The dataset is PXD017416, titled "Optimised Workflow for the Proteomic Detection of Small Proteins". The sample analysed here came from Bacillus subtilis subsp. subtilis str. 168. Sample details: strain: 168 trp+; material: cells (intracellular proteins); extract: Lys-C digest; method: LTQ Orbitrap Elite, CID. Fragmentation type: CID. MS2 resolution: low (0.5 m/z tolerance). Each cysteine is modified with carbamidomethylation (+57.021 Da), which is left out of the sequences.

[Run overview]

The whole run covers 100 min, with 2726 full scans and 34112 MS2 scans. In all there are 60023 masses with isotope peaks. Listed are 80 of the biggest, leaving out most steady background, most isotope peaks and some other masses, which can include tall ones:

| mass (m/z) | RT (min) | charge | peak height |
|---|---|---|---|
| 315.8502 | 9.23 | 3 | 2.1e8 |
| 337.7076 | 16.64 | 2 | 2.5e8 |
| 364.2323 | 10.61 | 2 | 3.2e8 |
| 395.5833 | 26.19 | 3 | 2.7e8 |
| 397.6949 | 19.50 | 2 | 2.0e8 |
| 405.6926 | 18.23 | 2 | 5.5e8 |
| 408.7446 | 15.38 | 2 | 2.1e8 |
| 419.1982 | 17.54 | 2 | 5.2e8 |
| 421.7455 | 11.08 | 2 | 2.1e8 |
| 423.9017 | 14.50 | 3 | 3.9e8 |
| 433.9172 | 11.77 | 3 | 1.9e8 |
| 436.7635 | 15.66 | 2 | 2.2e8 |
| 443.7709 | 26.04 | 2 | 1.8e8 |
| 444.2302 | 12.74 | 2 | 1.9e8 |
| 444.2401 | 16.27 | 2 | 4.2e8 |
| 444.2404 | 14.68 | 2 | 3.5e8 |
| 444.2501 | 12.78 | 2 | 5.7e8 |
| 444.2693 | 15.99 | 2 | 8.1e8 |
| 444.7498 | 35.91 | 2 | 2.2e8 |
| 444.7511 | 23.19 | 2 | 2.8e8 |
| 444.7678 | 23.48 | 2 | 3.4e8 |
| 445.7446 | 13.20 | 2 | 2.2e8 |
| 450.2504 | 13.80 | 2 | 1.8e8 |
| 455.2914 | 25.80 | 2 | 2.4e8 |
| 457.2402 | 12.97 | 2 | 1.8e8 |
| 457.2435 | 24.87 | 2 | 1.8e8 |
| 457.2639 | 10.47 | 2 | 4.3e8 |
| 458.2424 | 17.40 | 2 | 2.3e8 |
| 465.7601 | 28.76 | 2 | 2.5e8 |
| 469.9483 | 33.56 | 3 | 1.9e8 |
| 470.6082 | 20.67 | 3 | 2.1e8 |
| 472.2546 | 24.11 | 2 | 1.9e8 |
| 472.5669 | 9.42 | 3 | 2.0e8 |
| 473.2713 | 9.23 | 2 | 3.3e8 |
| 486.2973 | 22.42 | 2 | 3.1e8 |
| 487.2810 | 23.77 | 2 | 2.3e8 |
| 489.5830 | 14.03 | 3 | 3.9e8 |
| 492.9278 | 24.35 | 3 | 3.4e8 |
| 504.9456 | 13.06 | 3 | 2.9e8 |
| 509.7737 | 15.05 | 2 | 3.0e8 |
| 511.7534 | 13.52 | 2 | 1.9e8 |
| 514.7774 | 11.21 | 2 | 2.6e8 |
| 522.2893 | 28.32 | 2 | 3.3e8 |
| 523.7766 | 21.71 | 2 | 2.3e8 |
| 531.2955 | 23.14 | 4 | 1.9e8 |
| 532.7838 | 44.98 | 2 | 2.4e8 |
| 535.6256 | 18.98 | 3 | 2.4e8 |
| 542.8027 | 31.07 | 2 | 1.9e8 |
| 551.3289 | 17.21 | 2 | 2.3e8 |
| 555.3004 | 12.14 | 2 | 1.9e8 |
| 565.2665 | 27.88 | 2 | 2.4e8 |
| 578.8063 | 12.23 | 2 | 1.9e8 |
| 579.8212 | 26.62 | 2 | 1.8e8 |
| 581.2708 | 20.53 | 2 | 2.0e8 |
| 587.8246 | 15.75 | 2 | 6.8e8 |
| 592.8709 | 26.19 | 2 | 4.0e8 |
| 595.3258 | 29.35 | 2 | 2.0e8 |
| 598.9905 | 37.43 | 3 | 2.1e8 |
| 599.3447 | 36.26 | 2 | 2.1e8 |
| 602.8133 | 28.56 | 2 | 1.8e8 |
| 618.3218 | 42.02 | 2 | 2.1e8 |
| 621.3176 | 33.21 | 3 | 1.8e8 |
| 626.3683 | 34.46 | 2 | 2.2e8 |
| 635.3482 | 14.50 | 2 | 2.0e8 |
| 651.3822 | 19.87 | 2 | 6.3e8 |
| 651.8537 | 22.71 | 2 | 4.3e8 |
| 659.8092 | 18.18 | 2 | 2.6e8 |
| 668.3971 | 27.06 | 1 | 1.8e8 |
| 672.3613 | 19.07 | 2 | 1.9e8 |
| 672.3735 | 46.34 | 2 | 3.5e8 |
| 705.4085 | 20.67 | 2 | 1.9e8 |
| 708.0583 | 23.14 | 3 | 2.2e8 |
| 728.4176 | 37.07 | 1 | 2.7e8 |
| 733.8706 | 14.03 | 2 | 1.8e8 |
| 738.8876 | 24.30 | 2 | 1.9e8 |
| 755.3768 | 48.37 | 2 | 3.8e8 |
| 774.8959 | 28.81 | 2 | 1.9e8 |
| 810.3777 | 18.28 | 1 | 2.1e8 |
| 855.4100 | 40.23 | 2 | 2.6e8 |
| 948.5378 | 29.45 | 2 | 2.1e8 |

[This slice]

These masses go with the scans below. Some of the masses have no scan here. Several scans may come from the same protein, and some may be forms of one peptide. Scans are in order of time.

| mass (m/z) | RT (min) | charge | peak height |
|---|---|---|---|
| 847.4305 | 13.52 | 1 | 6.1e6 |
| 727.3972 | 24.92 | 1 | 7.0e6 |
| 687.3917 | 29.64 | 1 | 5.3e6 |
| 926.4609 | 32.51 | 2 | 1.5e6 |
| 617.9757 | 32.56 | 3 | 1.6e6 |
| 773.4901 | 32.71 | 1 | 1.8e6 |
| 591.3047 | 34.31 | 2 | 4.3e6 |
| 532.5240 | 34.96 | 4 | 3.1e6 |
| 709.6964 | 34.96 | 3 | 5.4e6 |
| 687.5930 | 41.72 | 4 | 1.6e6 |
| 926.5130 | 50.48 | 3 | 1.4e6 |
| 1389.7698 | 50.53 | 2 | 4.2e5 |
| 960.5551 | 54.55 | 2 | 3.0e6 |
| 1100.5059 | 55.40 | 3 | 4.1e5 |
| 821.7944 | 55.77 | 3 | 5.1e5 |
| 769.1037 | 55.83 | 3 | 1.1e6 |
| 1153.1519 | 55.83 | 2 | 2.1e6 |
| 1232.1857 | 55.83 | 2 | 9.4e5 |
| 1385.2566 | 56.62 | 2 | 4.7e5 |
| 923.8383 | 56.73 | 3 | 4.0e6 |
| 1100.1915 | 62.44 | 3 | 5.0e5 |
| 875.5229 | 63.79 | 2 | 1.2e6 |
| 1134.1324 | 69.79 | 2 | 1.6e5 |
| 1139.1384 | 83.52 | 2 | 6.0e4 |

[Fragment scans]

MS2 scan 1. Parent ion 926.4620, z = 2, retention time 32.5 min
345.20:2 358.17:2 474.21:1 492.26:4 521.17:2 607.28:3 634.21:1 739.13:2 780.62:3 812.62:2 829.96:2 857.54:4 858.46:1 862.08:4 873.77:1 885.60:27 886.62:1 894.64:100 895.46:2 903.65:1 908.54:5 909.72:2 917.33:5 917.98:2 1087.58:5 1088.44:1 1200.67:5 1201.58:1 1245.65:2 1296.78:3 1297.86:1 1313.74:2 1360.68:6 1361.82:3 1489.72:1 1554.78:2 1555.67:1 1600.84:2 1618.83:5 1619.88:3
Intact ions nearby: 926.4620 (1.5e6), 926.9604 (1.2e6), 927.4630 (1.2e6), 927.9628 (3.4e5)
Interpretation: EVM[Oxidation]YIIRPNIDEESK, 99%
Protein: Small ribosomal subunit protein bS6 (rpsF, P21468)
Fragment annotation: 358.17 [b3-H2O]; 492.26 [y4]; 607.28 [y5]; 812.62 [y13^2]; 862.08 [y14^2]; 1087.58 [y9]; 1088.44 [y9+i]; 1200.67 [y10]; 1201.58 [y10+i]; 1245.65 [b10]; 1296.78 [y11-NH3]; 1297.86 [y11-NH3+i]; 1360.68 [b11]; 1361.82 [b11+i]; 1489.72 [b12]; 1600.84 [b13-H2O]; 1618.83 [b13]; 1619.88 [b13+i]

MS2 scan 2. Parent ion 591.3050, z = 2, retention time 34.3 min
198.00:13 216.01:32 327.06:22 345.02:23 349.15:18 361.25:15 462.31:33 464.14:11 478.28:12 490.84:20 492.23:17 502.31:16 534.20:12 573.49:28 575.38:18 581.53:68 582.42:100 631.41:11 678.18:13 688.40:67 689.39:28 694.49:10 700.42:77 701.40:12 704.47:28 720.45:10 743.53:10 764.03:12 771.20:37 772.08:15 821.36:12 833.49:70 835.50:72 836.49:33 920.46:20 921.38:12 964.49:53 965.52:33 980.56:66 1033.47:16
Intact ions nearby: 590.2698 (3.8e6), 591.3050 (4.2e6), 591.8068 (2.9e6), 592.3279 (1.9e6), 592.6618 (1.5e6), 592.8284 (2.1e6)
Interpretation: NSFEELTTIK, 99%
Protein: 3-hexulose-6-phosphate synthase (hxlA, P42405)
Fragment annotation: 349.15 [b3]; 361.25 [y3]; 462.31 [y4]; 478.28 [b4]; 490.84 [y8^2]; 534.20 [y9^2]; 575.38 [y5]; 582.42 [parent-H2O^2]; 704.47 [y6]; 720.45 [b6]; 821.36 [b7]; 833.49 [y7]; 980.56 [y8]

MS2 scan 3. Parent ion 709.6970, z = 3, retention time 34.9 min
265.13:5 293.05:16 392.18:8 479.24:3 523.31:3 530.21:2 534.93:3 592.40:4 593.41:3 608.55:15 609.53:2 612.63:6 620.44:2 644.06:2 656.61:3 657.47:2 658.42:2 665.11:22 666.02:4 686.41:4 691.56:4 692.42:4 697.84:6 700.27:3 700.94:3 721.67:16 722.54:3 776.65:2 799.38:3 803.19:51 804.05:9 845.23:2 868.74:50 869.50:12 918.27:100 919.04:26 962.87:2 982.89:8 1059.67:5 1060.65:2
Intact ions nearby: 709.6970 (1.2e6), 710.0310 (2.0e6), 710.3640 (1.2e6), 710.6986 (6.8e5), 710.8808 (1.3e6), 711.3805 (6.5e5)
Interpretation: YEVMYIIRPNIDEESKK, 99%
Protein: Small ribosomal subunit protein bS6 (rpsF, P21468)
Fragment annotation: 265.13 [a2]; 293.05 [b2]; 392.18 [b3]; 523.31 [b4]; 534.93 [b8^2]; 608.55 [y10^2]; 620.44 [y5]; 665.11 [y11^2]; 686.41 [b5]; 721.67 [y12^2]; 799.38 [b6]; 803.19 [y13^2]; 868.74 [y14^2]; 918.27 [y15^2]; 1059.67 [y9]; 1060.65 [y9+i]

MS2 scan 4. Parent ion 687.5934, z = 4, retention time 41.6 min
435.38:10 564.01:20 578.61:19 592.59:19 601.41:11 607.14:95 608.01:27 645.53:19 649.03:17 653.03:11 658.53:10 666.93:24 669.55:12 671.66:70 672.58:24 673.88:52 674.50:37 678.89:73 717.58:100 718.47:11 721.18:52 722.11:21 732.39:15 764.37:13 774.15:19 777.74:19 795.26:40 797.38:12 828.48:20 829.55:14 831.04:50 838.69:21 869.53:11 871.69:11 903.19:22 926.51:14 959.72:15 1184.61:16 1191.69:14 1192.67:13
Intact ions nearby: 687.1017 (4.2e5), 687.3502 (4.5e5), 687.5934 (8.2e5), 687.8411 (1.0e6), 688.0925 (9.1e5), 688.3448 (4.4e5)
Interpretation: QETVDRTIEELSGYGTVHGAAADLSK, 99%
Protein: Uncharacterized oxidoreductase YvrD (yvrD, O34782)
Fragment annotation: 435.38 [y9^2]; 564.01 [y12^2]; 601.41 [b10^2]; 645.53 [y13^2]; 673.88 [y14^2 or y20^3]; 717.58 [y15^2]; 732.39 [y8]; 764.37 [y22^3]; 774.15 [y16^2]; 797.38 [y23^3]; 831.04 [y24^3 or b15-H2O^2]; 838.69 [y17^2]; 869.53 [y9]; 903.19 [y18^2]; 926.51 [b8-NH3]; 959.72 [y19^2]; 1184.61 [b10-NH3]

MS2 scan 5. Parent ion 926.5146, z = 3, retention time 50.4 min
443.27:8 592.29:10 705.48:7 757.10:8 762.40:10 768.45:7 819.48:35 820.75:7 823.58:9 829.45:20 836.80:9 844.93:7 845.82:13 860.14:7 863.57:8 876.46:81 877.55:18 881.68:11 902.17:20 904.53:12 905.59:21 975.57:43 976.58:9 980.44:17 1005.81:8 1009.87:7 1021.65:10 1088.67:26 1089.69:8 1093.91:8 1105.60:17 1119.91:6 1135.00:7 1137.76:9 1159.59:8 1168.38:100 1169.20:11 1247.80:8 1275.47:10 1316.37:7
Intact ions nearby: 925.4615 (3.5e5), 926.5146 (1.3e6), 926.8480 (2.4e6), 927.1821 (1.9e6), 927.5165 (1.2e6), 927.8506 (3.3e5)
Interpretation: LDTLPEVIQQKPDLVIVGGGITSAADK, 99%
Protein: 3-hexulose-6-phosphate synthase (hxlA, P42405)
Fragment annotation: 443.27 [b4]; 592.29 [y6]; 705.48 [y7]; 757.10 [y16^2]; 762.40 [y8]; 768.45 [b7]; 819.48 [y9]; 845.82 [b15^2]; 863.57 [b8-H2O]; 876.46 [y10]; 877.55 [y10+i]; 881.68 [b8]; 902.17 [b16^2]; 975.57 [y11]; 976.58 [y11+i]; 980.44 [b18^2]; 1005.81 [y20^2]; 1088.67 [y12]; 1089.69 [y12+i]; 1093.91 [b21^2]; 1119.91 [y22^2]; 1137.76 [b10]; 1168.38 [y23^2]; 1247.80 [b11-H2O]; 1275.47 [y25^2]; 1316.37 [b26^2]

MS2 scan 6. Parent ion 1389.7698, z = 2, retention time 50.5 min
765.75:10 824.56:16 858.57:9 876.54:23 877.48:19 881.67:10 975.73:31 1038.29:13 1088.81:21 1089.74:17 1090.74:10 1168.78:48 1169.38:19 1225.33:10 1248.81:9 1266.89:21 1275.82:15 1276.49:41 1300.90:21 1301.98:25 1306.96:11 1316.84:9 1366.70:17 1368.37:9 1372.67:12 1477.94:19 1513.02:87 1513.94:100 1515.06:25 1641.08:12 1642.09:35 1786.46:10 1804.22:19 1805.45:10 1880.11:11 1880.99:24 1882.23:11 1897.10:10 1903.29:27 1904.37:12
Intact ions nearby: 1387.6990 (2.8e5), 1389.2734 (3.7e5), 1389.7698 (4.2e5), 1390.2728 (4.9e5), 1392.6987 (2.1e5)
Compared with scan 5, the neutral mass is about 1.00 Da heavier. Shared peaks include scan 5's b8, b26^2, y10, y11, y12, y23^2 and y25^2.
Interpretation: LDTLPEVIQQ[Deamidated]KPDLVIVGGGITSAADK, 50% / LDTLPEVIQ[Deamidated]QKPDLVIVGGGITSAADK, 40%
Protein: 3-hexulose-6-phosphate synthase (hxlA, P42405)
Fragment annotation for the first candidate: 858.57 [y10-H2O]; 876.54 [y10]; 881.67 [b8]; 975.73 [y11]; 1088.81 [y12]; 1089.74 [y12+i]; 1168.78 [y23^2]; 1225.33 [y24^2]; 1248.81 [b11-H2O]; 1266.89 [b11]; 1275.82 [y25^2]; 1300.90 [y14]; 1316.84 [b26^2]; 1513.02 [y16]; 1513.94 [y16+i]; 1641.08 [y17]; 1804.22 [b16]; 1880.11 [y19-H2O]; 1903.29 [b17]; 1904.37 [b17+i]

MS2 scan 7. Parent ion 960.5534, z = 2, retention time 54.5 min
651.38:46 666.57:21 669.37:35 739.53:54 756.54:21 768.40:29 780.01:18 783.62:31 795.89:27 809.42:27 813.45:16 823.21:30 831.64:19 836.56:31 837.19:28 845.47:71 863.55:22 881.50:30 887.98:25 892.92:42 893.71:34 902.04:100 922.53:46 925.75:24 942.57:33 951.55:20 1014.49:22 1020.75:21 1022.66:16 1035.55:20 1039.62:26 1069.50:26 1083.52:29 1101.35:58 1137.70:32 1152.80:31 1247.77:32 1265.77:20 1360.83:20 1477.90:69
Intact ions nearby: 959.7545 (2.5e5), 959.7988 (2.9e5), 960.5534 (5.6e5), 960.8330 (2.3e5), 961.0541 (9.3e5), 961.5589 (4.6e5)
Relative to scan 5, the neutral mass is about 857.43 Da lighter. The peaks in common include that scan's b7, b8, b10, b15^2 and b16^2.
Interpretation: LDTLPEVIQQKPDLVIV, 99%
Protein: 3-hexulose-6-phosphate synthase (hxlA, P42405)
Fragment annotation: 651.38 [b6-H2O]; 669.37 [b6]; 739.53 [y13^2 or b13^2]; 768.40 [b7]; 783.62 [y7]; 795.89 [y14^2 or b14^2]; 845.47 [b15^2]; 863.55 [b8-H2O]; 881.50 [b8]; 902.04 [b16^2]; 951.55 [parent-H2O^2]; 1022.66 [y9-NH3]; 1039.62 [y9]; 1137.70 [b10]; 1152.80 [y10]; 1247.77 [b11-H2O]; 1265.77 [b11]; 1477.90 [y13]

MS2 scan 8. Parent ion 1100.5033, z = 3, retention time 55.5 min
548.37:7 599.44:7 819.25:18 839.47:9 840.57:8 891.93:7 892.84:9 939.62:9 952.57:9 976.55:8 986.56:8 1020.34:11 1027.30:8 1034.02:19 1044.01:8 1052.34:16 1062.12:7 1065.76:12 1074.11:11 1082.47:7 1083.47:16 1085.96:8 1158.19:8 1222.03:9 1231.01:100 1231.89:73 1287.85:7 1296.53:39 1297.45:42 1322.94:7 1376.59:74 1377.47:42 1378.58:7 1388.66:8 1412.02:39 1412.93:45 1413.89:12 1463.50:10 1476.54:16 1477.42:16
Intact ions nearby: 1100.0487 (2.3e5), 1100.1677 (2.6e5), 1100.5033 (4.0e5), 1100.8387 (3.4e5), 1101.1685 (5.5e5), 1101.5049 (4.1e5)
Interpretation: EAFEACMPIFSLMGENIQYQ[Deamidated]GPAGSGQHTK, 55% / EAFEACMPIFSLMGENIQYQGPAGSGQ[Deamidated]HTK, 25%
Protein: Uncharacterized oxidoreductase YkwC (ykwC, O34948), if the peptide is right
Fragment annotation for the first candidate: 548.37 [b5]; 839.47 [b7]; 939.62 [y10]; 952.57 [y18^2]; 1034.02 [y28^3]; 1231.01 [y23^2]; 1287.85 [y24-H2O^2]; 1296.53 [y24^2]; 1376.59 [y25^2]; 1412.02 [y26^2]; 1476.54 [y27^2]

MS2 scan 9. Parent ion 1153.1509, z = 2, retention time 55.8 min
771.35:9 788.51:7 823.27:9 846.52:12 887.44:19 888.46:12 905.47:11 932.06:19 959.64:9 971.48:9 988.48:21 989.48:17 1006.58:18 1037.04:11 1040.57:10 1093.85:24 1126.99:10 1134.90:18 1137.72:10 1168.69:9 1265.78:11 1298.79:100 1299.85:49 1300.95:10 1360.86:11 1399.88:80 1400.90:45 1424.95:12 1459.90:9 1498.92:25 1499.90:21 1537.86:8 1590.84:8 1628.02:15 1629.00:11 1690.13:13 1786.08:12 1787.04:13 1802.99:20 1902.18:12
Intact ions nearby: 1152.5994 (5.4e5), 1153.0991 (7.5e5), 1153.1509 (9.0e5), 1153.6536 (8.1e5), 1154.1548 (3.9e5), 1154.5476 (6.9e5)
Compared with scan 7, the neutral mass is about 385.19 Da heavier. Shared peaks include that scan's b10 and b11. Moved by the same mass: that scan's y7 to 1168.69 (y12 here), y9 to 1424.95 (y14 here), y10 to 1537.86 (y15 here).
Interpretation: LDTLPEVIQQKPDLVIVGGGIT, 99%
Protein: 3-hexulose-6-phosphate synthase (hxlA, P42405)
Fragment annotation: 932.06 [y18^2]; 1040.57 [y11]; 1093.85 [b21^2]; 1137.72 [b10]; 1168.69 [y12]; 1265.78 [b11]; 1424.95 [y14]; 1459.90 [b13-H2O]; 1537.86 [y15]; 1590.84 [b14]; 1690.13 [b15]; 1786.08 [b16-NH3]; 1787.04 [b16-NH3+i]; 1802.99 [b16]; 1902.18 [b17]

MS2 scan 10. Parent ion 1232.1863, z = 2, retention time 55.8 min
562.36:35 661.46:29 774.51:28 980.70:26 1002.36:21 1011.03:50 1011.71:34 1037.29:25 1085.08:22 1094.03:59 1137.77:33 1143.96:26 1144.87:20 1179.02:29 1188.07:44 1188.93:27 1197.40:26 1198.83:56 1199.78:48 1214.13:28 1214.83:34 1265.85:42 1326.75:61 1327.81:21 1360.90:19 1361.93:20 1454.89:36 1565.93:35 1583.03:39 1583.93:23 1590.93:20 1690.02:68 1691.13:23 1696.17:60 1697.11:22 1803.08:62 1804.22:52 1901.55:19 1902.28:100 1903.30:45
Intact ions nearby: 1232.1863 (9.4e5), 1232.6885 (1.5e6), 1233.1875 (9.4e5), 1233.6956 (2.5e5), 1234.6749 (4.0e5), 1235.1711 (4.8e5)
Compared with scan 9, this peptide measures about 158.07 Da heavier. The two peak together, so the shorter may have broken off the longer in the ion source. Recurring here: that scan's b10, b11, b14, b15, b16 and b17. Moved by the same mass, divided by the ion's charge: scan 9's y11 to 1198.83 (y13 here), y12 to 1326.75 (y14 here), y14 to 1583.03 (y16 here), y15 to 1696.17 (y17 here), y18^2 to 1011.03 (y20^2 here).
Interpretation: LDTLPEVIQQKPDLVIVGGGITSA, 99%
Protein: 3-hexulose-6-phosphate synthase (hxlA, P42405)
Fragment annotation: 562.36 [y7]; 661.46 [y8]; 774.51 [y9]; 1002.36 [y20-H2O^2]; 1011.03 [y20^2]; 1037.29 [b20^2]; 1137.77 [b10]; 1188.07 [b23^2]; 1198.83 [y13]; 1199.78 [y13+i]; 1265.85 [b11]; 1326.75 [y14]; 1327.81 [y14+i]; 1454.89 [y15]; 1565.93 [y16-NH3]; 1583.03 [y16]; 1583.93 [y16+i]; 1590.93 [b14]; 1690.02 [b15]; 1691.13 [b15+i]; 1696.17 [y17]; 1697.11 [y17+i]; 1803.08 [b16]; 1804.22 [b16+i]; 1902.28 [b17]; 1903.30 [b17+i]

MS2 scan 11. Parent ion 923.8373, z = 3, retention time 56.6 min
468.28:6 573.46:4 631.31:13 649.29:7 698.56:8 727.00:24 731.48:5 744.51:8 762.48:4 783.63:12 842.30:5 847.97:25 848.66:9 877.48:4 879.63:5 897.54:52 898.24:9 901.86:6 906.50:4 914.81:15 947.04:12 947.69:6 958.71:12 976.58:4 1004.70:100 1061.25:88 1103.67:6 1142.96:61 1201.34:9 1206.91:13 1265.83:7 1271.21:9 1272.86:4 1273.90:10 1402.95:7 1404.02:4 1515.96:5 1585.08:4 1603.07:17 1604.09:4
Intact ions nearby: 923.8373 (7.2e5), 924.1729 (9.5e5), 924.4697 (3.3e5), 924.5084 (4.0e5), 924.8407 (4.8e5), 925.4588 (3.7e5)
Interpretation: EVEQYIDVVEIGTPVVINEGLRAVK, 90%
Protein: 3-hexulose-6-phosphate synthase (hxlA, P42405)
Fragment annotation: 468.28 [b4-H2O]; 631.31 [b5-H2O]; 649.29 [b5]; 698.56 [y13^2]; 727.00 [y14^2]; 744.51 [b6-H2O]; 762.48 [b6]; 783.63 [y15^2]; 847.97 [y16^2 or y23^3]; 877.48 [b7]; 897.54 [y17^2]; 947.04 [y18^2]; 976.58 [b8]; 1004.70 [y19^2]; 1061.25 [y20^2]; 1142.96 [y21^2]; 1206.91 [y22^2]; 1271.21 [y23^2]

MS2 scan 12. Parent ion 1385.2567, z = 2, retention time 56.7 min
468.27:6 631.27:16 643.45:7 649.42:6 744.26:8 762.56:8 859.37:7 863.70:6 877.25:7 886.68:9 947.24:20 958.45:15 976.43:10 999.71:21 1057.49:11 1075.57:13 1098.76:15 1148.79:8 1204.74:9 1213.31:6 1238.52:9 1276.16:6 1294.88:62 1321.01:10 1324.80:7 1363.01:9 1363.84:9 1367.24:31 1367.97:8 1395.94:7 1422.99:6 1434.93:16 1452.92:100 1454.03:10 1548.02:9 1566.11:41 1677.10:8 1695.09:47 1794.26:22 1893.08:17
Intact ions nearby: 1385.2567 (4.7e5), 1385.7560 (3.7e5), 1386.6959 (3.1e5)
Same neutral mass as scan 11, at another charge and at about the same time. Recurring here: scan 11's b5, b6, b7, b8 and y18^2.
Interpretation: EVEQYIDVVEIGTPVVINEGLRAVK, 99%
Protein: 3-hexulose-6-phosphate synthase (hxlA, P42405)
Fragment annotation: 468.27 [b4-H2O]; 631.27 [b5-H2O]; 643.45 [y6]; 649.42 [b5]; 744.26 [b6-H2O]; 762.56 [b6]; 859.37 [b7-H2O]; 877.25 [b7]; 886.68 [y8]; 947.24 [y18^2]; 958.45 [b8-H2O]; 976.43 [b8]; 999.71 [y9]; 1057.49 [b9-H2O]; 1075.57 [b9]; 1098.76 [y10]; 1204.74 [b10]; 1294.88 [y12]; 1321.01 [y24^2]; 1395.94 [y13]; 1434.93 [y14-H2O]; 1452.92 [y14]; 1454.03 [y14+i]; 1548.02 [y15-H2O]; 1566.11 [y15]; 1677.10 [y16-H2O]; 1695.09 [y16]; 1794.26 [y17]; 1893.08 [y18]

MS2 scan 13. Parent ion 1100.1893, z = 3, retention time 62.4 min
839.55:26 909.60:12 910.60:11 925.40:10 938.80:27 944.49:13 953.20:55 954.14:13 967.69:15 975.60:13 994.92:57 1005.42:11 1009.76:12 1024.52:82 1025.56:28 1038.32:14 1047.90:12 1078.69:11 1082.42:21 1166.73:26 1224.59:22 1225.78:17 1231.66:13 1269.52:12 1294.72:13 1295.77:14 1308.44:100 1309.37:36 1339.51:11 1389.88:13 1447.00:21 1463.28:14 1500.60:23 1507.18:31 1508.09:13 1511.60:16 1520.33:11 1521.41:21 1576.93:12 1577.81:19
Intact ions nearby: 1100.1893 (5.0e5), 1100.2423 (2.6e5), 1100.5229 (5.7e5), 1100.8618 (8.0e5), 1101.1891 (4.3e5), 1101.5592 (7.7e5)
Interpretation: SVLPGPTWTEGVASYMEGAAQAAGQDTDTFIK, 90%
Protein: Uncharacterized oxidoreductase YvrD (yvrD, O34782)
Fragment annotation: 839.55 [y7]; 967.69 [y8 or b19^2]; 1024.52 [y9]; 1025.56 [y9+i]; 1038.32 [y20^2]; 1078.69 [y10-NH3 or y21-H2O^2]; 1166.73 [y11 or b24^2]; 1224.59 [b12]; 1225.78 [b12+i]; 1294.72 [y12]; 1295.77 [b13]; 1447.00 [b29^2]; 1500.60 [y29^2]; 1520.33 [b30^2]; 1576.93 [b31^2]

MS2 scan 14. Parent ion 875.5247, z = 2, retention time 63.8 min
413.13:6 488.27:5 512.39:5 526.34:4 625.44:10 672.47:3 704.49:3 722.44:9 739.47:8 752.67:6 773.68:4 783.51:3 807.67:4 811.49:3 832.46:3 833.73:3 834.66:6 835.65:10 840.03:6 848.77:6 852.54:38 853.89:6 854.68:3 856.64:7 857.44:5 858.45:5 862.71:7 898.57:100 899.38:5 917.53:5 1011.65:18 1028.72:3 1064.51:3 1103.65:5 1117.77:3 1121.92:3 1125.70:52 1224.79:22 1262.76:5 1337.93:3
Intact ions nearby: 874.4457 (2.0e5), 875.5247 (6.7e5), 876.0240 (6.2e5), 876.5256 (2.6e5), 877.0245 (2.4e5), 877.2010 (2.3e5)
Interpretation: LALDLVNIPEAIELVK, 99%
Protein: 3-hexulose-6-phosphate synthase (hxlA, P42405)
Fragment annotation: 413.13 [b4]; 488.27 [y4]; 526.34 [b5]; 625.44 [b6]; 672.47 [y6]; 722.44 [b7-NH3]; 739.47 [b7]; 834.66 [b8-H2O]; 835.65 [b8-NH3]; 852.54 [b8]; 898.57 [y8]; 899.38 [y8+i]; 1011.65 [y9]; 1125.70 [y10]; 1224.79 [y11]; 1262.76 [b12]; 1337.93 [y12]

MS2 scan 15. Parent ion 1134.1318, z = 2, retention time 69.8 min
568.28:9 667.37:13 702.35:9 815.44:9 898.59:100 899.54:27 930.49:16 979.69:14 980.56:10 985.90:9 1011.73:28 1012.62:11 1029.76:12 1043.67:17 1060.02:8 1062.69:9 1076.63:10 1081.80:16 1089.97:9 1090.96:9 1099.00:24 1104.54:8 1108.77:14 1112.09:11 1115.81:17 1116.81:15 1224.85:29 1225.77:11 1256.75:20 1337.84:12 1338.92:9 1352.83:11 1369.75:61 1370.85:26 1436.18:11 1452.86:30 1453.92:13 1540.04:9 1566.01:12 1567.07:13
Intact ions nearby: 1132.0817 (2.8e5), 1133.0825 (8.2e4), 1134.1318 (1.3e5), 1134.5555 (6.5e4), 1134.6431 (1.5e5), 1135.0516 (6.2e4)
Against scan 14, this peptide measures about 517.21 Da heavier. Shared peaks include scan 14's y8, y9, y11 and y12. Shifted by that mass: that scan's b4 to 930.49 (b8 here), b5 to 1043.67 (b9 here), b7 to 1256.75 (b11 here), b8 to 1369.75 (b12 here).
Interpretation: M[Oxidation]ELQLALDLVNIPEAIELVK, 90%
Protein: 3-hexulose-6-phosphate synthase (hxlA, P42405)
Fragment annotation: 702.35 [b6]; 815.44 [b7]; 898.59 [y8]; 899.54 [y8+i]; 930.49 [b8]; 1011.73 [y9]; 1012.62 [y9+i]; 1043.67 [b9]; 1224.85 [y11]; 1225.77 [y11+i]; 1256.75 [b11]; 1337.84 [y12]; 1338.92 [y12+i]; 1352.83 [b12-NH3]; 1369.75 [b12]; 1370.85 [b12+i]; 1452.86 [y13]; 1453.92 [y13+i]; 1566.01 [y14]; 1567.07 [y14+i]

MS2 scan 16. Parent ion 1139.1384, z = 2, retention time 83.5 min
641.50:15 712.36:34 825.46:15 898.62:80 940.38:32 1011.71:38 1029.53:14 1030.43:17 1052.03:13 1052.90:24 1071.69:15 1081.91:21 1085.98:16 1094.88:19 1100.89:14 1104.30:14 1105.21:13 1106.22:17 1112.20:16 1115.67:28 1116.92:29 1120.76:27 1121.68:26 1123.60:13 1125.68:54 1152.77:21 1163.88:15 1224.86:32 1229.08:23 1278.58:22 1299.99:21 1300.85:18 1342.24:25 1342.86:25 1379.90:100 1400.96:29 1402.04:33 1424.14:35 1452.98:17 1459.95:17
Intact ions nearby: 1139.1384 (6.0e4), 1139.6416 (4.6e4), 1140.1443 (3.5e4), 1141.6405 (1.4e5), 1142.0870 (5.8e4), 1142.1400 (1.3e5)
Interpretation: [Delta:H(2)C(2)]-MELQLALDLVNIPEAIELVK, 40%
Protein: 3-hexulose-6-phosphate synthase (hxlA, P42405), if the peptide is right
Fragment annotation: 641.50 [b5]; 712.36 [b6]; 825.46 [b7]; 898.62 [y8]; 940.38 [b8]; 1011.71 [y9]; 1125.68 [y10]; 1152.77 [b10]; 1224.86 [y11]; 1379.90 [b12]; 1452.98 [y13]; 1459.95 [b13-NH3]

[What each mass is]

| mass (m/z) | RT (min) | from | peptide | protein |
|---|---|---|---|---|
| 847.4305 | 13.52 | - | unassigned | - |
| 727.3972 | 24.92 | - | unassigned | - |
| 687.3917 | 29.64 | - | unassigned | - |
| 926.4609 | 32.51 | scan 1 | EVM[Oxidation]YIIRPNIDEESK | rpsF |
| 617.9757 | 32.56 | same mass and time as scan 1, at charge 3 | EVM[Oxidation]YIIRPNIDEESK | rpsF |
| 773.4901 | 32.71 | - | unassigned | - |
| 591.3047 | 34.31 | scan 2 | NSFEELTTIK | hxlA |
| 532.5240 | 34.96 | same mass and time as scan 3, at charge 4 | YEVMYIIRPNIDEESKK | rpsF |
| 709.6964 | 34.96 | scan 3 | YEVMYIIRPNIDEESKK | rpsF |
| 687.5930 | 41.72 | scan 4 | QETVDRTIEELSGYGTVHGAAADLSK | yvrD |
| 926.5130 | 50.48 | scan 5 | LDTLPEVIQQKPDLVIVGGGITSAADK | hxlA |
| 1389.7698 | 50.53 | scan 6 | LDTLPEVIQQ[Deamidated]KPDLVIVGGGITSAADK (uncertain) | hxlA |
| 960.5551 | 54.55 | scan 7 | LDTLPEVIQQKPDLVIV | hxlA |
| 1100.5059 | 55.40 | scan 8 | EAFEACMPIFSLMGENIQYQ[Deamidated]GPAGSGQHTK (uncertain) | ykwC, if the peptide is right |
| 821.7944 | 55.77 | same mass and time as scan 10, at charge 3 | LDTLPEVIQQKPDLVIVGGGITSA | hxlA |
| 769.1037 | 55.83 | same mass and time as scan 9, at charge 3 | LDTLPEVIQQKPDLVIVGGGIT | hxlA |
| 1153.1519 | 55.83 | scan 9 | LDTLPEVIQQKPDLVIVGGGIT | hxlA |
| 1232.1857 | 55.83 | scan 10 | LDTLPEVIQQKPDLVIVGGGITSA | hxlA |
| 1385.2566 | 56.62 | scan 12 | EVEQYIDVVEIGTPVVINEGLRAVK | hxlA |
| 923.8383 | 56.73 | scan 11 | EVEQYIDVVEIGTPVVINEGLRAVK | hxlA |
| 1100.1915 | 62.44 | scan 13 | SVLPGPTWTEGVASYMEGAAQAAGQDTDTFIK | yvrD |
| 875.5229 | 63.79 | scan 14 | LALDLVNIPEAIELVK | hxlA |
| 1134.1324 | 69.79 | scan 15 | M[Oxidation]ELQLALDLVNIPEAIELVK | hxlA |
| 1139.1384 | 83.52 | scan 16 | [Delta:H(2)C(2)]-MELQLALDLVNIPEAIELVK (only a guess) | hxlA, if the peptide is right |

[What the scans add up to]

- Scans 1 and 3: 2 peptides of Small ribosomal subunit protein bS6 (rpsF, P21468). These scans cover residues 4-20 of its 95 residues.
- Scans 2, 5, 6, 7, 9, 10, 11, 12, 14 and 15: 8 peptides of 3-hexulose-6-phosphate synthase (hxlA, P42405). These scans cover residues 1-45, 145-154 and 170-196 of its 210 residues. Scan 16 may belong here too.
- Scans 4 and 13: 2 peptides of Uncharacterized oxidoreductase YvrD (yvrD, O34782). These scans cover residues 41-66 and 181-212 of its 263 residues.